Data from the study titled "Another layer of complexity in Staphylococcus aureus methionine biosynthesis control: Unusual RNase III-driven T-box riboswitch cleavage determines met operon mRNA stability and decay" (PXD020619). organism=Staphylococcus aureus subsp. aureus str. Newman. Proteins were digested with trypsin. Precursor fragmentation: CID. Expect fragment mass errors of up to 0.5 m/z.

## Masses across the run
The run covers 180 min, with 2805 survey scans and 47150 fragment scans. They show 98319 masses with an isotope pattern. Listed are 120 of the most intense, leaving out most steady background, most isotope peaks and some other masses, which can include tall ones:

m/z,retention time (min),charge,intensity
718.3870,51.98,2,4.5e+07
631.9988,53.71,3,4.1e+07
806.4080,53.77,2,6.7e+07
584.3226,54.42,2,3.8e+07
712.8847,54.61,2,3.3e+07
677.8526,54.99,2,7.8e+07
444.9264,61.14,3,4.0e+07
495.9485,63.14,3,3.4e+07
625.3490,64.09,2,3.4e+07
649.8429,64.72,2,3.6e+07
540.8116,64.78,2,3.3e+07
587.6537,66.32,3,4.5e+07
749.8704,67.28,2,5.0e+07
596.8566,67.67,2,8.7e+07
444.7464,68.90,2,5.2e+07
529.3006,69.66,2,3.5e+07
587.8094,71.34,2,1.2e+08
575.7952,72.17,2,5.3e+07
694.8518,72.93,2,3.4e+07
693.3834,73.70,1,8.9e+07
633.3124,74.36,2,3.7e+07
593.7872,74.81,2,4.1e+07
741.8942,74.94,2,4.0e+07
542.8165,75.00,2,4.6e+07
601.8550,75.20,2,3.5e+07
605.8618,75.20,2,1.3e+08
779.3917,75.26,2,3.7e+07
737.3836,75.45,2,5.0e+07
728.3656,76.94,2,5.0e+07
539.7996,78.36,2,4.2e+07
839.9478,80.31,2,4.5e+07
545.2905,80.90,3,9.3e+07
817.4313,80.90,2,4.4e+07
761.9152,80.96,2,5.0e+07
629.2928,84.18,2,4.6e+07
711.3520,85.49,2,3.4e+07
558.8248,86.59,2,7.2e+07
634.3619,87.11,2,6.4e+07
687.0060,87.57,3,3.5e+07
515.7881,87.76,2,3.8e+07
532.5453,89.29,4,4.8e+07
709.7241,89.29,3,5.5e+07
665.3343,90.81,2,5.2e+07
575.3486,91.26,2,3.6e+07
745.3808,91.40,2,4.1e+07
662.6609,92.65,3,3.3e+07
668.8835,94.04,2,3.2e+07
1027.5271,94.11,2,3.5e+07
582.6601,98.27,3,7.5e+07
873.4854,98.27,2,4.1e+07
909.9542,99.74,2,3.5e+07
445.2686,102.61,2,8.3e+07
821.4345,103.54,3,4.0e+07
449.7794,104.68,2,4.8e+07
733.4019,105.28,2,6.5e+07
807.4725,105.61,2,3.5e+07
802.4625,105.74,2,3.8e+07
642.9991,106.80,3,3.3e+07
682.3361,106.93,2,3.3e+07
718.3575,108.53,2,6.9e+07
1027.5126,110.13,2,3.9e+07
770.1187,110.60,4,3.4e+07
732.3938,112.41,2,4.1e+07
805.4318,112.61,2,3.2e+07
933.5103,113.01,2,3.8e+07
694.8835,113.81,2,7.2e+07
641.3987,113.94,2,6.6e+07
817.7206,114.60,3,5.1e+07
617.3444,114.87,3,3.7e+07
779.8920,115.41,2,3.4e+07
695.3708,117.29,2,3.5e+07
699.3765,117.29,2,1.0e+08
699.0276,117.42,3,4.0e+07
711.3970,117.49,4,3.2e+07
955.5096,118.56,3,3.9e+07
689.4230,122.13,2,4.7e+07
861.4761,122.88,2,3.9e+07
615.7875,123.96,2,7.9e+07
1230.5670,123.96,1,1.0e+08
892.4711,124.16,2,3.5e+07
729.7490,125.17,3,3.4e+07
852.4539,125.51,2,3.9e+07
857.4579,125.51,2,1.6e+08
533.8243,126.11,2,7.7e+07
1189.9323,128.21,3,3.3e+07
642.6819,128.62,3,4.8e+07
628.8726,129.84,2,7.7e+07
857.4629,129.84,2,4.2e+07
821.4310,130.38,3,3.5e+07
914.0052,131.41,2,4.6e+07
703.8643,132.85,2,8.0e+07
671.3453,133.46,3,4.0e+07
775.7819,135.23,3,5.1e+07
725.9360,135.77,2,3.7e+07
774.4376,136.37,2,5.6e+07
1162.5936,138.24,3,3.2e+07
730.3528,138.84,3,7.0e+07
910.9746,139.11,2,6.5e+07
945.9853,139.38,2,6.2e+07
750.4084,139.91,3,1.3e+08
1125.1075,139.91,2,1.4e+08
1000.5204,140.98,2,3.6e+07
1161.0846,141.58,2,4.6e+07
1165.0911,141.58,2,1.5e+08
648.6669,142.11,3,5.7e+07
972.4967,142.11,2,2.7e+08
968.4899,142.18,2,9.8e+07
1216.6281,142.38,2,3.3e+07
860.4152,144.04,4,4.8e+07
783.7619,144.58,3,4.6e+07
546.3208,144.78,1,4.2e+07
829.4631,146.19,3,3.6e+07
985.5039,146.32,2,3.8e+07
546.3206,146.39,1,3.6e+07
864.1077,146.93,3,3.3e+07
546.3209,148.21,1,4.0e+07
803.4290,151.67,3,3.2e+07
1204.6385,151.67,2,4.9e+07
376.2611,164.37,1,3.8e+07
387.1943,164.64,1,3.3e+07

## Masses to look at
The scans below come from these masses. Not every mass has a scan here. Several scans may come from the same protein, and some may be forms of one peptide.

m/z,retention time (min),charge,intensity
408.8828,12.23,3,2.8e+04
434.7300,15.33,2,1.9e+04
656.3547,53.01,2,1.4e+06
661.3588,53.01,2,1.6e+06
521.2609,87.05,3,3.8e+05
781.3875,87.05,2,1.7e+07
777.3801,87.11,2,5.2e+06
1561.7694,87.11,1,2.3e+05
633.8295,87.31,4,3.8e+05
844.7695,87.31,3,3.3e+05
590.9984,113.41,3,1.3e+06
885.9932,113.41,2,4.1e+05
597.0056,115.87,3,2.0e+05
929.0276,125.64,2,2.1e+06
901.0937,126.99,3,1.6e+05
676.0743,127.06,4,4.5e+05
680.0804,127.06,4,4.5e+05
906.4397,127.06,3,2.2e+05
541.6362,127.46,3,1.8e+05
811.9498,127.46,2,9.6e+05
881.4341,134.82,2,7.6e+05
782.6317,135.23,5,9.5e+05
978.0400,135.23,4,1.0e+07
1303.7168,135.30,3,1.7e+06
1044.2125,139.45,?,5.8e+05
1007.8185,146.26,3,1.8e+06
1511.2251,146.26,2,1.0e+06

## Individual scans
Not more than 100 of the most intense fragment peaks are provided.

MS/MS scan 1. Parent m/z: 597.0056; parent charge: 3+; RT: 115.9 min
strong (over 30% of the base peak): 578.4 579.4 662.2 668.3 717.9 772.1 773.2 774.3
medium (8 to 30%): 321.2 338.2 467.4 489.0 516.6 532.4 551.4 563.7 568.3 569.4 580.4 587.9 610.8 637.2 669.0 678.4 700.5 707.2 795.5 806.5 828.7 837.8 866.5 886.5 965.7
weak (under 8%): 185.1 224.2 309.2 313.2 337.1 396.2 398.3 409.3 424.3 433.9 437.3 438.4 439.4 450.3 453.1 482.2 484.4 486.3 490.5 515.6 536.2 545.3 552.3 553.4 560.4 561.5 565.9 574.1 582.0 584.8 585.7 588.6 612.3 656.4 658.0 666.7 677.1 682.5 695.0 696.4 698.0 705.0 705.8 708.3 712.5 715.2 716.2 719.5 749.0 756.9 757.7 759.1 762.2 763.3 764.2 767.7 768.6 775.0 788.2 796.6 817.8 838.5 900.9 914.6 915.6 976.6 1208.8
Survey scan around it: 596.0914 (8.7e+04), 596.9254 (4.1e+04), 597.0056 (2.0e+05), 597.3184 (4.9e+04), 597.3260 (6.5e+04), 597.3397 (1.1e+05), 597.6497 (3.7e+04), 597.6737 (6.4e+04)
Matches: {"QLLVDMIAVQDLEK(+8.01)R(+10.01)": 0.99}
Source protein: 3-hexulose-6-phosphate synthase (SAV0570, Q99W39)
Explained peaks:
m/z 185.1: y1
m/z 321.2: y2
m/z 450.3: y3
m/z 678.4: y5
m/z 806.5: y6
m/z 976.6: y8
m/z 489.0: y8^2
m/z 610.8: y10^2
m/z 668.3: y11^2
m/z 717.9: y12^2
m/z 774.3: y13^2
m/z 700.5: b6
m/z 224.2: b2-18
m/z 338.2: b3-17
m/z 551.4: b5-18
m/z 795.5: b7-18
m/z 866.5: b8-18
m/z 965.7: b9-18
m/z 796.6: b7-18 M+1

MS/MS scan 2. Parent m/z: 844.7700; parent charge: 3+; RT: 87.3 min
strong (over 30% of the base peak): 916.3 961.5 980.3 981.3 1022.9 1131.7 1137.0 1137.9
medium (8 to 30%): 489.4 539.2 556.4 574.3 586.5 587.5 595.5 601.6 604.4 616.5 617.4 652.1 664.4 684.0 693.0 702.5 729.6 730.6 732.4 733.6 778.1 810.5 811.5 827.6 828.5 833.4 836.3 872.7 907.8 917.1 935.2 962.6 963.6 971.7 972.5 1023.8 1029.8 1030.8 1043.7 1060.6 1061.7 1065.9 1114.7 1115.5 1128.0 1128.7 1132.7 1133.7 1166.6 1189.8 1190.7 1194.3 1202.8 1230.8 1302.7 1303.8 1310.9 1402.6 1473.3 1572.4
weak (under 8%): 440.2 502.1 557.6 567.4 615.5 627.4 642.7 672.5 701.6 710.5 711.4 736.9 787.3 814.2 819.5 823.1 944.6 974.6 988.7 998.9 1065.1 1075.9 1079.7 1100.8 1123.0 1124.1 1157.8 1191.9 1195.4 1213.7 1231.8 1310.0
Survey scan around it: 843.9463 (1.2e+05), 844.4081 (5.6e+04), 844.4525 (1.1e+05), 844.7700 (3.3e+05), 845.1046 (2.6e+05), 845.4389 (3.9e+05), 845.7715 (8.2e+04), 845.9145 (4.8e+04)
Matches: {"SNSDAVKPYINIVAVNDKDLDNK": 0.99}
Source protein: Lipoprotein (NWMN_0428, A0A0H3K722)
Explained peaks:
m/z 489.4: y4
m/z 604.4: y5
m/z 732.4: y6
m/z 961.5: y8
m/z 1060.6: y9
m/z 1131.7: y10
m/z 1230.8: y11
m/z 672.5: y12^2
m/z 729.6: y13^2
m/z 916.3: y16^2
m/z 980.3: y17^2
m/z 1029.8: y18^2
m/z 1065.1: y19^2
m/z 1123.0: y20^2
m/z 1166.6: y21^2
m/z 574.3: b6
m/z 702.5: b7
m/z 1189.8: b11
m/z 595.5: b11^2
m/z 652.1: b12^2
m/z 701.6: b13^2
m/z 1022.9: b19^2
m/z 1137.0: b21^2
m/z 1213.7: y11-17
m/z 556.4: b6-18
m/z 586.5: b11-18^2 or y5-18
m/z 1061.7: y9 M+1
m/z 1132.7: y10 M+1
m/z 1190.7: b11 M+1
m/z 1231.8: y11 M+1

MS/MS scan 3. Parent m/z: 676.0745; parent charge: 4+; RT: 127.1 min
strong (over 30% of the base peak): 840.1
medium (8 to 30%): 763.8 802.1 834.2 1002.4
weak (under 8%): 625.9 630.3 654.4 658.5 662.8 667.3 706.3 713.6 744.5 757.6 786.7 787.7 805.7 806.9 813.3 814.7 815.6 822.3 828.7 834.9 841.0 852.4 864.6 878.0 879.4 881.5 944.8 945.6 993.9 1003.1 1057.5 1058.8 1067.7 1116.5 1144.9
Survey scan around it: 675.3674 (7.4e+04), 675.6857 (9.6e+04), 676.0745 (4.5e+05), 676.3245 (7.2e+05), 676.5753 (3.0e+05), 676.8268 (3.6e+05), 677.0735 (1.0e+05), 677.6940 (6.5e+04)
Matches: {"ALNDGDIDMNAFQHFAFLDQYKK": 0.98}
Source protein: Lipoprotein (NWMN_0428, A0A0H3K722)
Explained peaks:
m/z 786.7: y12^2
m/z 944.8: y15^2
m/z 1058.8: y17^2
m/z 802.1: y20^3
m/z 840.1: y21^3
m/z 763.8: y19^3 or b14-17^2

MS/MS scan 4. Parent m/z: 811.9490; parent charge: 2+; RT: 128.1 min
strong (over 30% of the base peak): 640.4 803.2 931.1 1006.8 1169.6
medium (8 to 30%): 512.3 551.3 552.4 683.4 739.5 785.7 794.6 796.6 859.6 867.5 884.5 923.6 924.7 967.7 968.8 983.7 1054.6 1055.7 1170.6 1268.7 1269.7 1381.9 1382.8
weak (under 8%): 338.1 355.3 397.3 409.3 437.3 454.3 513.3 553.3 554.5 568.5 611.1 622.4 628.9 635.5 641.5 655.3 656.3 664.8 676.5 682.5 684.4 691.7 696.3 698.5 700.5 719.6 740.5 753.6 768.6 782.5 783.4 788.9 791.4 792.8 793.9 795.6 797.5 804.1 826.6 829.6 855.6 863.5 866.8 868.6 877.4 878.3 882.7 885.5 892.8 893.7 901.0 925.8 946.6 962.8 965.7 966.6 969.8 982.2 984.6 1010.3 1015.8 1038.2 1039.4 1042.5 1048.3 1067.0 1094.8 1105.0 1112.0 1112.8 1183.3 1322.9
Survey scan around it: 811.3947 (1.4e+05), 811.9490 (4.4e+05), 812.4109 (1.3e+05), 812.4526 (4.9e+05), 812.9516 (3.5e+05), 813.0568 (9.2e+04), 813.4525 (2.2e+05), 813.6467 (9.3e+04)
Relative to scan 1, the neutral mass is about 166.11 Da lighter. The peaks in common include scan 1's b6. Moved by the same mass: scan 1's y5 to 512.3 (y4 here), y6 to 640.4 (y5 here).
Matches: {"QLLVDMIAVQDLEK(+8.01)": 0.99}
Source protein: 3-hexulose-6-phosphate synthase (SAV0570, Q99W39)
Explained peaks:
m/z 397.3: y3
m/z 512.3: y4
m/z 640.4: y5
m/z 739.5: y6
m/z 923.6: y8
m/z 1054.6: y9
m/z 1169.6: y10
m/z 1268.7: y11
m/z 1381.9: y12
m/z 355.3: b3
m/z 454.3: b4
m/z 700.5: b6
m/z 884.5: b8
m/z 983.7: b9
m/z 622.4: y5-18
m/z 437.3: b4-17
m/z 551.3: b5-18
m/z 552.4: b5-17
m/z 683.4: b6-17
m/z 867.5: b8-17
m/z 965.7: b9-18
m/z 966.6: b9-17
m/z 1322.9: b12-17
m/z 803.2: prec-18^2
m/z 513.3: y4 M+1
m/z 553.3: b5-17 M+1
m/z 641.5: y5 M+1
m/z 684.4: b6-17 M+1
m/z 740.5: y6 M+1
m/z 868.6: b8-17 M+1
m/z 885.5: b8 M+1
m/z 924.7: y8 M+1
m/z 984.6: b9 M+1
m/z 1055.7: y9 M+1
m/z 1170.6: y10 M+1
m/z 1269.7: y11 M+1
m/z 1382.8: y12 M+1

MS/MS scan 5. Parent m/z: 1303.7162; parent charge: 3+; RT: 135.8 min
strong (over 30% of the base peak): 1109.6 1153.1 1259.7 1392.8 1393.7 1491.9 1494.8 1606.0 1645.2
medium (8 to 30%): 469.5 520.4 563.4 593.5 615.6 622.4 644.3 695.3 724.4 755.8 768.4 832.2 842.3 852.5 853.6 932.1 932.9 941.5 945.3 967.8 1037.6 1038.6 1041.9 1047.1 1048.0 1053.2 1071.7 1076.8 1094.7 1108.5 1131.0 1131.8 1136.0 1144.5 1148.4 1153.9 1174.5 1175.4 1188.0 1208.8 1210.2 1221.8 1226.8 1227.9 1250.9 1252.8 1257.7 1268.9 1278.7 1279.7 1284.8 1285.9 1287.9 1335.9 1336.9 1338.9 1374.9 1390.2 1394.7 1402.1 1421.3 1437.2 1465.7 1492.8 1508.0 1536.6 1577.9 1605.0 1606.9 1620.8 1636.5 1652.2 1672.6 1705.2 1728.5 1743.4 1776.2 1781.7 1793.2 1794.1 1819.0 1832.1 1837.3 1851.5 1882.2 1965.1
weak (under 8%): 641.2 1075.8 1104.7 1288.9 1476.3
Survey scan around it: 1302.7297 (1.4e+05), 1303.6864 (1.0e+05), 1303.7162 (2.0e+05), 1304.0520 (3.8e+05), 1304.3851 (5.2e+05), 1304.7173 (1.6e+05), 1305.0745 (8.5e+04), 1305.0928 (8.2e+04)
Matches: {"VAVAGGIK(+8.01)PDTIK(+8.01)DIVAESPDLVIVGGGIANADDPVEAAK(+8.01)": 0.90}
Source protein: 3-hexulose-6-phosphate synthase (SAV0570, Q99W39)
Explained peaks:
m/z 622.4: y6
m/z 852.5: y8
m/z 1037.6: y10
m/z 1108.5: y11
m/z 1221.8: y12
m/z 1278.7: y13
m/z 1392.8: y15
m/z 1491.9: y16
m/z 1605.0: y17
m/z 1494.8: b15
m/z 1794.1: b18
m/z 1153.1: b23^2
m/z 1259.7: b25^2
m/z 1287.9: b26^2
m/z 1437.2: b30^2
m/z 1094.7: b22-18^2
m/z 1335.9: y14 or b28-18^2
m/z 1776.2: y36-18^2 or b18-18
m/z 853.6: y8 M+1
m/z 1393.7: y15 M+1
m/z 1492.8: y16 M+1

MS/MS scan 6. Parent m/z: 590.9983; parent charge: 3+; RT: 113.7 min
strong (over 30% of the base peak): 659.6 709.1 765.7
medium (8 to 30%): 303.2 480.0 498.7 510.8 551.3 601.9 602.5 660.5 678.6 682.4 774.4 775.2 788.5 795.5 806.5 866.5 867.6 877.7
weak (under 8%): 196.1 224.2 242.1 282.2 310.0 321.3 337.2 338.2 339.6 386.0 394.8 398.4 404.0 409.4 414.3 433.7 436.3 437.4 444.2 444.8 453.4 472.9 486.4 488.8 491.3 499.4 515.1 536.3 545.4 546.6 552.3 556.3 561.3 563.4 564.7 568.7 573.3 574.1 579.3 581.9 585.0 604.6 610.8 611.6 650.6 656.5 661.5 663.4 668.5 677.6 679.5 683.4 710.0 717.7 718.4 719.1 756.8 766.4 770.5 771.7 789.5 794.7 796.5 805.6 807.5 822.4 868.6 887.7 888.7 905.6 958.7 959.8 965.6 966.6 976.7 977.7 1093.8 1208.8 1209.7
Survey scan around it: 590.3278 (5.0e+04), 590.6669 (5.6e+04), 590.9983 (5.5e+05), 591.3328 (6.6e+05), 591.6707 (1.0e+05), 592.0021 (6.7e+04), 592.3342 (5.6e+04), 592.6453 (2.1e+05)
Against scan 1, the neutral mass is about 18.02 Da lighter. Moved by the same mass, divided by the ion's charge: scan 1's y2 to 303.2, y6 to 788.5, y8 to 958.7, y8^2 to 480.0, y10^2 to 601.9.
Matches: {"QLLVDMIAVQDLEKR": 0.99}
Source protein: 3-hexulose-6-phosphate synthase (SAV0570, Q99W39)
Explained peaks:
m/z 303.2: y2
m/z 545.4: y4
m/z 788.5: y6
m/z 958.7: y8
m/z 480.0: y8^2
m/z 536.3: y9^2
m/z 601.9: y10^2
m/z 659.6: y11^2
m/z 709.1: y12^2
m/z 765.7: y13^2
m/z 510.8: y13^3
m/z 224.2: b2-18
m/z 337.2: b3-18
m/z 338.2: b3-17
m/z 437.4: b4-17
m/z 551.3: b5-18
m/z 682.4: b6-18
m/z 795.5: b7-18
m/z 866.5: b8-18
m/z 789.5: y6 M+1
m/z 796.5: b7-18 M+1
m/z 867.6: b8-18 M+1

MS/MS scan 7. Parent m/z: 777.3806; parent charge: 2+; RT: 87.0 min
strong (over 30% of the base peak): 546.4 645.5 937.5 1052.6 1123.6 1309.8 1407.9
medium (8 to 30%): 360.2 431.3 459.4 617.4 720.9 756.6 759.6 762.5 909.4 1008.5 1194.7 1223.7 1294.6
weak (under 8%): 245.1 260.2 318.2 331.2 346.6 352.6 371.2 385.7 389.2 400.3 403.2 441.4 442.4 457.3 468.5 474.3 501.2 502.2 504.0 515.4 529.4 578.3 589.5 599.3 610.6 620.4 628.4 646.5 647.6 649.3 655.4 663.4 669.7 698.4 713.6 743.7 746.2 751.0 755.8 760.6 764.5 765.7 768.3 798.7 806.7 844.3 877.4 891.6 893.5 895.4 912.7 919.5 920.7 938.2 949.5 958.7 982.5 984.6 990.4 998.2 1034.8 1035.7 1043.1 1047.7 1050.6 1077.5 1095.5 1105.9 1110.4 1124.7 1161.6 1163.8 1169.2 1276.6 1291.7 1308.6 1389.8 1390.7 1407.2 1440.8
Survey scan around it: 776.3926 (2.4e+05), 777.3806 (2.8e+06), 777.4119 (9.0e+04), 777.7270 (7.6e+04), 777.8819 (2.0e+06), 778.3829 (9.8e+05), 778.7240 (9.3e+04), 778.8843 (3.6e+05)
Matches: {"IMDAADYEVSQAIK": 0.99}
Source protein: 3-hexulose-6-phosphate synthase (SAV0570, Q99W39)
Explained peaks:
m/z 260.2: y2
m/z 331.2: y3
m/z 459.4: y4
m/z 546.4: y5
m/z 645.5: y6
m/z 937.5: y8
m/z 1052.6: y9
m/z 1123.6: y10
m/z 1194.7: y11
m/z 1309.8: y12
m/z 655.4: y12^2
m/z 1440.8: y13
m/z 720.9: y13^2
m/z 245.1: b2
m/z 360.2: b3
m/z 431.3: b4
m/z 502.2: b5
m/z 617.4: b6
m/z 909.4: b8
m/z 1008.5: b9
m/z 1095.5: b10
m/z 1223.7: b11
m/z 1294.6: b12
m/z 441.4: y4-18
m/z 442.4: y4-17
m/z 529.4: y5-17
m/z 628.4: y6-17
m/z 919.5: y8-18
m/z 1291.7: y12-18
m/z 599.3: b6-18
m/z 990.4: b9-18
m/z 1077.5: b10-18
m/z 1276.6: b12-18
m/z 1389.8: b13-18
m/z 403.2: a4
m/z 474.3: a5
m/z 646.5: y6 M+1
m/z 1124.7: y10 M+1

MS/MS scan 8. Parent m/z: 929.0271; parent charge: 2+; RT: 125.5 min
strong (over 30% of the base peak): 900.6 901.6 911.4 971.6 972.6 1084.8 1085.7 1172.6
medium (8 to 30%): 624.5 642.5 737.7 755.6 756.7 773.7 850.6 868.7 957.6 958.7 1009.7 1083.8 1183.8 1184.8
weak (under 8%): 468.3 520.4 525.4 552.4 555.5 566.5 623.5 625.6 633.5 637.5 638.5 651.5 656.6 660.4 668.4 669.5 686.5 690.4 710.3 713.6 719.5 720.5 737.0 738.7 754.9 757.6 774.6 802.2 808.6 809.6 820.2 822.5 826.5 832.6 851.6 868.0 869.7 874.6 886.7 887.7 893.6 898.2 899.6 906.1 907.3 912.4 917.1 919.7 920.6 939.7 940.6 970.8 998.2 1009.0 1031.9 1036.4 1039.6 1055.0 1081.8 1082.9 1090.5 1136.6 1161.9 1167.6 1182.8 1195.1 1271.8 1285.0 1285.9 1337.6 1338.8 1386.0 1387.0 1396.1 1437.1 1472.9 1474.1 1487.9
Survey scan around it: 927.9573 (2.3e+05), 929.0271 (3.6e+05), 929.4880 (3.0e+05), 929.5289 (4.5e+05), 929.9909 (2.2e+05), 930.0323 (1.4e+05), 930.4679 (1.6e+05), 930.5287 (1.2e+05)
Matches: {"ISALSTTVLAPLGIYSDK(+8.01)": 0.99}
Source protein: Lipoprotein (NWMN_0428, A0A0H3K722)
Explained peaks:
m/z 520.4: y4
m/z 633.5: y5
m/z 690.4: y6
m/z 900.6: y8
m/z 971.6: y9
m/z 1084.8: y10
m/z 1183.8: y11
m/z 1472.9: y14
m/z 773.7: b8
m/z 886.7: b9
m/z 957.6: b10
m/z 555.5: b6-18
m/z 656.6: b7-18
m/z 755.6: b8-18
m/z 868.7: b9-18
m/z 939.7: b10-18
m/z 756.7: b8-18 M+1
m/z 774.6: b8 M+1
m/z 869.7: b9-18 M+1
m/z 887.7: b9 M+1
m/z 901.6: y8 M+1
m/z 940.6: b10-18 M+1
m/z 958.7: b10 M+1
m/z 972.6: y9 M+1
m/z 1085.7: y10 M+1
m/z 1184.8: y11 M+1
m/z 1474.1: y14 M+1

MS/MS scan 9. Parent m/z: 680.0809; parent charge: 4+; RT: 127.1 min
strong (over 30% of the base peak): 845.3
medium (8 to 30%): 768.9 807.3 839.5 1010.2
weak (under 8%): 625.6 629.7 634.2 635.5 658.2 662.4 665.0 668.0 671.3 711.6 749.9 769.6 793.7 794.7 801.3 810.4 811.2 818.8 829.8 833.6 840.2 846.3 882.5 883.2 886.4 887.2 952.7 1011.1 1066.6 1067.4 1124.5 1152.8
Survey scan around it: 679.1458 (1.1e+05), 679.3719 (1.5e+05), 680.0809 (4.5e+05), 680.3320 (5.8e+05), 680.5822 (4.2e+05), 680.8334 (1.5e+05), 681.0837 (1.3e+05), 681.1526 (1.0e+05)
Compared with scan 3, this peptide measures about 16.03 Da heavier. Shifted by that mass, divided by the ion's charge: scan 3's y12^2 to 794.7, y15^2 to 952.7, y17^2 to 1066.6, y20^3 to 807.3.
Matches: {"ALNDGDIDMNAFQHFAFLDQYK(+8.01)K(+8.01)": 0.99}
Source protein: Lipoprotein (NWMN_0428, A0A0H3K722)
Explained peaks:
m/z 794.7: y12^2
m/z 887.2: y14^2
m/z 952.7: y15^2
m/z 635.5: y15^3
m/z 1010.2: y16^2
m/z 1066.6: y17^2
m/z 749.9: y18^3
m/z 1152.8: y19^2
m/z 768.9: y19^3
m/z 807.3: y20^3
m/z 839.5: y21-18^3 or y21-17^3
m/z 845.3: b15^2 or y21^3

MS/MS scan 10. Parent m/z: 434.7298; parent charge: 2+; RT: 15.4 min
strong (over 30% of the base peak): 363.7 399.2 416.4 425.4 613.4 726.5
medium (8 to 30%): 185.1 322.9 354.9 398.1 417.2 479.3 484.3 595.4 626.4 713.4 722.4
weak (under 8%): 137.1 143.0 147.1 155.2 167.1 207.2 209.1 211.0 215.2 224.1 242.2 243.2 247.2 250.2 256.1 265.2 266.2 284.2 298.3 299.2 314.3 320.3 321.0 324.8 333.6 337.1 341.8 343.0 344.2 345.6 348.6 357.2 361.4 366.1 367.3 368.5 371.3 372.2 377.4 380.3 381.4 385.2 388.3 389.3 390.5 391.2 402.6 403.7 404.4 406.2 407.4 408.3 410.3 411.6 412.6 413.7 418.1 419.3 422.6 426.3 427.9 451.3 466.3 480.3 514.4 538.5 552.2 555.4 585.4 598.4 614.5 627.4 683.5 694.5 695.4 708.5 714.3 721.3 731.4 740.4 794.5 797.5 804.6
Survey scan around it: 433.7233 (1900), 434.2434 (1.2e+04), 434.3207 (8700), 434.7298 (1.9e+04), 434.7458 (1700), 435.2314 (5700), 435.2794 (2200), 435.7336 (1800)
Matches: {"AAIEEAHK": 0.99}
Source protein: 3-hexulose-6-phosphate synthase (SAV0570, Q99W39)
Explained peaks:
m/z 147.1: y1
m/z 284.2: y2
m/z 484.3: y4
m/z 613.4: y5
m/z 726.5: y6
m/z 363.7: y6^2
m/z 797.5: y7
m/z 399.2: y7^2
m/z 143.0: b2
m/z 256.1: b3
m/z 385.2: b4
m/z 585.4: b6
m/z 722.4: b7
m/z 466.3: y4-18
m/z 595.4: y5-18
m/z 708.5: y6-18
m/z 354.9: y6-18^2
m/z 425.4: prec-18^2
m/z 614.5: y5 M+1

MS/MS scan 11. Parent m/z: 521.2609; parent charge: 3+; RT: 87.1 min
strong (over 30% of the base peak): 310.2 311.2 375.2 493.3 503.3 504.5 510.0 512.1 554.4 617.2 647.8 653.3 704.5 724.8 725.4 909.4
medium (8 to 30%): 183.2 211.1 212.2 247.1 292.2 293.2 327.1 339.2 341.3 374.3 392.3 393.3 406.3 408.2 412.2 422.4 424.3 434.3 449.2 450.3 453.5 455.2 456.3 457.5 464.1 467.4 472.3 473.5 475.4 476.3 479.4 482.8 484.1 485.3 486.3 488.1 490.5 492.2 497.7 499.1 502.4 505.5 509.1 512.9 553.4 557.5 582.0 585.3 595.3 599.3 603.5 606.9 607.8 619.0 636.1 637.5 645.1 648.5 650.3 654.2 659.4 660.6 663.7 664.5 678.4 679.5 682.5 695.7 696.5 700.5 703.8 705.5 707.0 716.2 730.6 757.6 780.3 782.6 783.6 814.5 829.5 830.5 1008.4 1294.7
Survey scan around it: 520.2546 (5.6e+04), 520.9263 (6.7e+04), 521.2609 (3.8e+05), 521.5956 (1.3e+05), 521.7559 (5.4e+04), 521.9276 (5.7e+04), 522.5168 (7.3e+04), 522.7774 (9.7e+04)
Relative to scan 7, this peptide measures about 8.01 Da heavier. Recurring here: that scan's b6, b8 and b9. Shifted by that mass, divided by the ion's charge: scan 7's y3 to 339.2, y4 to 467.4, y5 to 554.4, y6 to 653.3, y12^2 to 659.4.
Matches: {"IMDAADYEVSQAIK(+8.01)": 0.99}
Source protein: 3-hexulose-6-phosphate synthase (SAV0570, Q99W39)
Explained peaks:
m/z 339.2: y3
m/z 467.4: y4
m/z 554.4: y5
m/z 653.3: y6
m/z 473.5: y8^2
m/z 659.4: y12^2
m/z 724.8: y13^2
m/z 617.2: b6
m/z 780.3: b7
m/z 909.4: b8
m/z 455.2: b8^2
m/z 1008.4: b9
m/z 647.8: b12^2
m/z 704.5: b13^2
m/z 450.3: y4-17
m/z 599.3: b6-18
m/z 654.2: y6 M+1

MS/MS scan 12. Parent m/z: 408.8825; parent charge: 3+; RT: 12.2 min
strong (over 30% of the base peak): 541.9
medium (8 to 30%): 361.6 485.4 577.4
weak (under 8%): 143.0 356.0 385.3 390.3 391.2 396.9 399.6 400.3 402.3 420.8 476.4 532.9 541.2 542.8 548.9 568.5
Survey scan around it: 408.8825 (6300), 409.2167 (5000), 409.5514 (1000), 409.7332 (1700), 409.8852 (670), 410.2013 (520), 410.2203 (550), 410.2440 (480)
Against scan 10, this peptide measures about 356.18 Da heavier. The peaks in common include that scan's b2 and b4. Shifted by that mass, divided by the ion's charge: scan 10's y6^2 to 541.9 (y9^2 here), y7^2 to 577.4 (y10^2 here).
Matches: {"AAIEEAHKNNK": 0.99}
Source protein: 3-hexulose-6-phosphate synthase (SAV0570, Q99W39)
Explained peaks:
m/z 541.9: y9^2
m/z 577.4: y10^2
m/z 143.0: b2
m/z 385.3: b4
m/z 476.4: y8-18^2
m/z 532.9: y9-18^2
m/z 361.6: b7^2 or y9^3
m/z 485.4: y8^2 or y4-18

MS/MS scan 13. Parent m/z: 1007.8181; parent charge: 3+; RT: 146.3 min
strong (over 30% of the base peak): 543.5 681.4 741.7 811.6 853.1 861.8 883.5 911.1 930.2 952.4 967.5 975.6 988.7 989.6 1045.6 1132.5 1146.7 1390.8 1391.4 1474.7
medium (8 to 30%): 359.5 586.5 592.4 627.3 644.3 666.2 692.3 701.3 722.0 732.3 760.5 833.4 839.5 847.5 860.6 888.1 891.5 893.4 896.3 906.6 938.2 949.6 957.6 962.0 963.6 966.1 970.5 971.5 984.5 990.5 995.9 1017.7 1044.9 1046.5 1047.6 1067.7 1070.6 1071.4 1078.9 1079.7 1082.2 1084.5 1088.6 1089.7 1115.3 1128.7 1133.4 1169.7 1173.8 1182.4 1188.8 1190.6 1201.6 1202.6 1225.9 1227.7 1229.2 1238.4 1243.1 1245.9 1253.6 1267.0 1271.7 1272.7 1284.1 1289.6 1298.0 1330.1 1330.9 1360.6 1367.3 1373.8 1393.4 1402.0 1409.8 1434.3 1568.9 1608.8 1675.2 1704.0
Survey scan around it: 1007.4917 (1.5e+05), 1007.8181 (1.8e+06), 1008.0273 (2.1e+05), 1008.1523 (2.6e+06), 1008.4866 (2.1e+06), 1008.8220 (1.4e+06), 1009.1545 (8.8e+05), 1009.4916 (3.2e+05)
Matches: {"SVMGSGSLQQIIQAFNDVTGQDTTDWSK(+8.01)": 0.99}
Source protein: Haloacid dehalogenase-like hydrolase (NWMN_0517, A0A0H3K6G3)
Explained peaks:
m/z 543.5: y4
m/z 644.3: y5
m/z 860.6: y7
m/z 988.7: y8
m/z 1045.6: y9
m/z 1146.7: y10
m/z 1245.9: y11
m/z 1360.6: y12
m/z 1474.7: y13
m/z 811.6: y14^2
m/z 911.1: y16^2
m/z 967.5: y17^2
m/z 975.6: b10
m/z 1201.6: b12
m/z 701.3: b14^2
m/z 1017.7: b20^2
m/z 1298.0: b25^2
m/z 1390.8: b26^2
m/z 1434.3: b27^2
m/z 1128.7: y10-18
m/z 1227.7: y11-18
m/z 957.6: b10-18
m/z 1070.6: b11-18
m/z 1046.5: y9 M+1
m/z 1202.6: b12 M+1

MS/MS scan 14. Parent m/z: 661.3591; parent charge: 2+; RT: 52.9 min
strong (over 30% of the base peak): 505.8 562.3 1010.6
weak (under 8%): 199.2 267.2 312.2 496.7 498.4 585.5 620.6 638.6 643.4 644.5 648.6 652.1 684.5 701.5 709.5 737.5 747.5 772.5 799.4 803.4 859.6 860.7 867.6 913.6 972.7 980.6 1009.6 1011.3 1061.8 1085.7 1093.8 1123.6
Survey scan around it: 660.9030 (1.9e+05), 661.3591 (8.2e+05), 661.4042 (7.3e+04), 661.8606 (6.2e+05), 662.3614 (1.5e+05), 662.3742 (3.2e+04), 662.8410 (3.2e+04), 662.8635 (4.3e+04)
Matches: {"VVIPNDVSNQAR(+10.01)": 0.99}
Source protein: Lipoprotein (NWMN_0428, A0A0H3K722)
Explained peaks:
m/z 585.5: y5
m/z 684.5: y6
m/z 799.4: y7
m/z 913.6: y8
m/z 1010.6: y9
m/z 505.8: y9^2
m/z 1123.6: y10
m/z 562.3: y10^2
m/z 199.2: b2
m/z 312.2: b3
m/z 737.5: b7

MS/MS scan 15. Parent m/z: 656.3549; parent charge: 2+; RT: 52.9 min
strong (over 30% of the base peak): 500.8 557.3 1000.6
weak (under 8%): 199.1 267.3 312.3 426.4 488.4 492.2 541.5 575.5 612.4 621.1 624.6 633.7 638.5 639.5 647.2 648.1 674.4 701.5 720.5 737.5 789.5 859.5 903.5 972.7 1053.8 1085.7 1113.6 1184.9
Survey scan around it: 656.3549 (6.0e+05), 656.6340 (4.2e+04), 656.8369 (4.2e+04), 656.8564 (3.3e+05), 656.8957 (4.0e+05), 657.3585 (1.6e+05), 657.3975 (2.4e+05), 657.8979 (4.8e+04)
Compared with scan 14, this peptide measures about 10.01 Da lighter. The peaks in common include scan 14's b2, b3 and b7. Shifted by that mass: scan 14's y5 to 575.5, y6 to 674.4, y7 to 789.5, y8 to 903.5, y9 to 1000.6.
Matches: {"VVIPNDVSNQAR": 0.99}
Source protein: Lipoprotein (NWMN_0428, A0A0H3K722)
Explained peaks:
m/z 488.4: y4
m/z 575.5: y5
m/z 674.4: y6
m/z 789.5: y7
m/z 903.5: y8
m/z 1000.6: y9
m/z 500.8: y9^2
m/z 1113.6: y10
m/z 557.3: y10^2
m/z 199.1: b2
m/z 312.3: b3
m/z 638.5: b6
m/z 737.5: b7
m/z 720.5: b7-17
m/z 639.5: b6 M+1

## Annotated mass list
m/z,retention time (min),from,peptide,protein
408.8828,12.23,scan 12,AAIEEAHKNNK,SAV0570
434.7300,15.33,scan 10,AAIEEAHK,SAV0570
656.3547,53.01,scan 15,VVIPNDVSNQAR,Lipoprotein (A0A0H3K722)
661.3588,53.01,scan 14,VVIPNDVSNQAR(+10.01),Lipoprotein (A0A0H3K722)
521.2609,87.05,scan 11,IMDAADYEVSQAIK(+8.01),SAV0570
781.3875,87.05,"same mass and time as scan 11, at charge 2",IMDAADYEVSQAIK(+8.01),SAV0570
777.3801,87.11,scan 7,IMDAADYEVSQAIK,SAV0570
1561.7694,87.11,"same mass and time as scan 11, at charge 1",IMDAADYEVSQAIK(+8.01),SAV0570
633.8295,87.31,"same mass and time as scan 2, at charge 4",SNSDAVKPYINIVAVNDKDLDNK,Lipoprotein (A0A0H3K722)
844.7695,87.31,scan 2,SNSDAVKPYINIVAVNDKDLDNK,Lipoprotein (A0A0H3K722)
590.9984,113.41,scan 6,QLLVDMIAVQDLEKR,SAV0570
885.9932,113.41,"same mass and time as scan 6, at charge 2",QLLVDMIAVQDLEKR,SAV0570
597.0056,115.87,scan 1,QLLVDMIAVQDLEK(+8.01)R(+10.01),SAV0570
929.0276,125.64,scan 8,ISALSTTVLAPLGIYSDK(+8.01),Lipoprotein (A0A0H3K722)
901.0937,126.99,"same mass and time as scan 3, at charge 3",ALNDGDIDMNAFQHFAFLDQYKK,Lipoprotein (A0A0H3K722)
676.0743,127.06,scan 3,ALNDGDIDMNAFQHFAFLDQYKK,Lipoprotein (A0A0H3K722)
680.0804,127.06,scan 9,ALNDGDIDMNAFQHFAFLDQYK(+8.01)K(+8.01),Lipoprotein (A0A0H3K722)
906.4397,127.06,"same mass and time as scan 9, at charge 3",ALNDGDIDMNAFQHFAFLDQYK(+8.01)K(+8.01),Lipoprotein (A0A0H3K722)
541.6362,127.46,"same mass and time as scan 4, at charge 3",QLLVDMIAVQDLEK(+8.01),SAV0570
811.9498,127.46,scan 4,QLLVDMIAVQDLEK(+8.01),SAV0570
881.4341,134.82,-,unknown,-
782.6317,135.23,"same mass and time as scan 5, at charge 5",VAVAGGIK(+8.01)PDTIK(+8.01)DIVAESPDLVIVGGGIANADDPVEAAK(+8.01),SAV0570
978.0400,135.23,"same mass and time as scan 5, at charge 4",VAVAGGIK(+8.01)PDTIK(+8.01)DIVAESPDLVIVGGGIANADDPVEAAK(+8.01),SAV0570
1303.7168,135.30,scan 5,VAVAGGIK(+8.01)PDTIK(+8.01)DIVAESPDLVIVGGGIANADDPVEAAK(+8.01),SAV0570
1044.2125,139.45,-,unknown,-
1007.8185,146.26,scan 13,SVMGSGSLQQIIQAFNDVTGQDTTDWSK(+8.01),Haloacid dehalogenase-like hydrolase (A0A0H3K6G3)
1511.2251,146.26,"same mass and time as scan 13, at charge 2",SVMGSGSLQQIIQAFNDVTGQDTTDWSK(+8.01),Haloacid dehalogenase-like hydrolase (A0A0H3K6G3)

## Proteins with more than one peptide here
- Scans 1, 4, 5, 6, 7, 10, 11 and 12: 6 peptides of 3-hexulose-6-phosphate synthase (SAV0570, Q99W39). These scans cover residues 62-75, 94-119 and 162-201 of its 210 residues.
- Scans 2, 3, 8, 9, 14 and 15: 4 peptides of Lipoprotein (NWMN_0428, A0A0H3K722). These scans cover residues 66-88, 95-112, 125-136 and 213-235 of its 280 residues.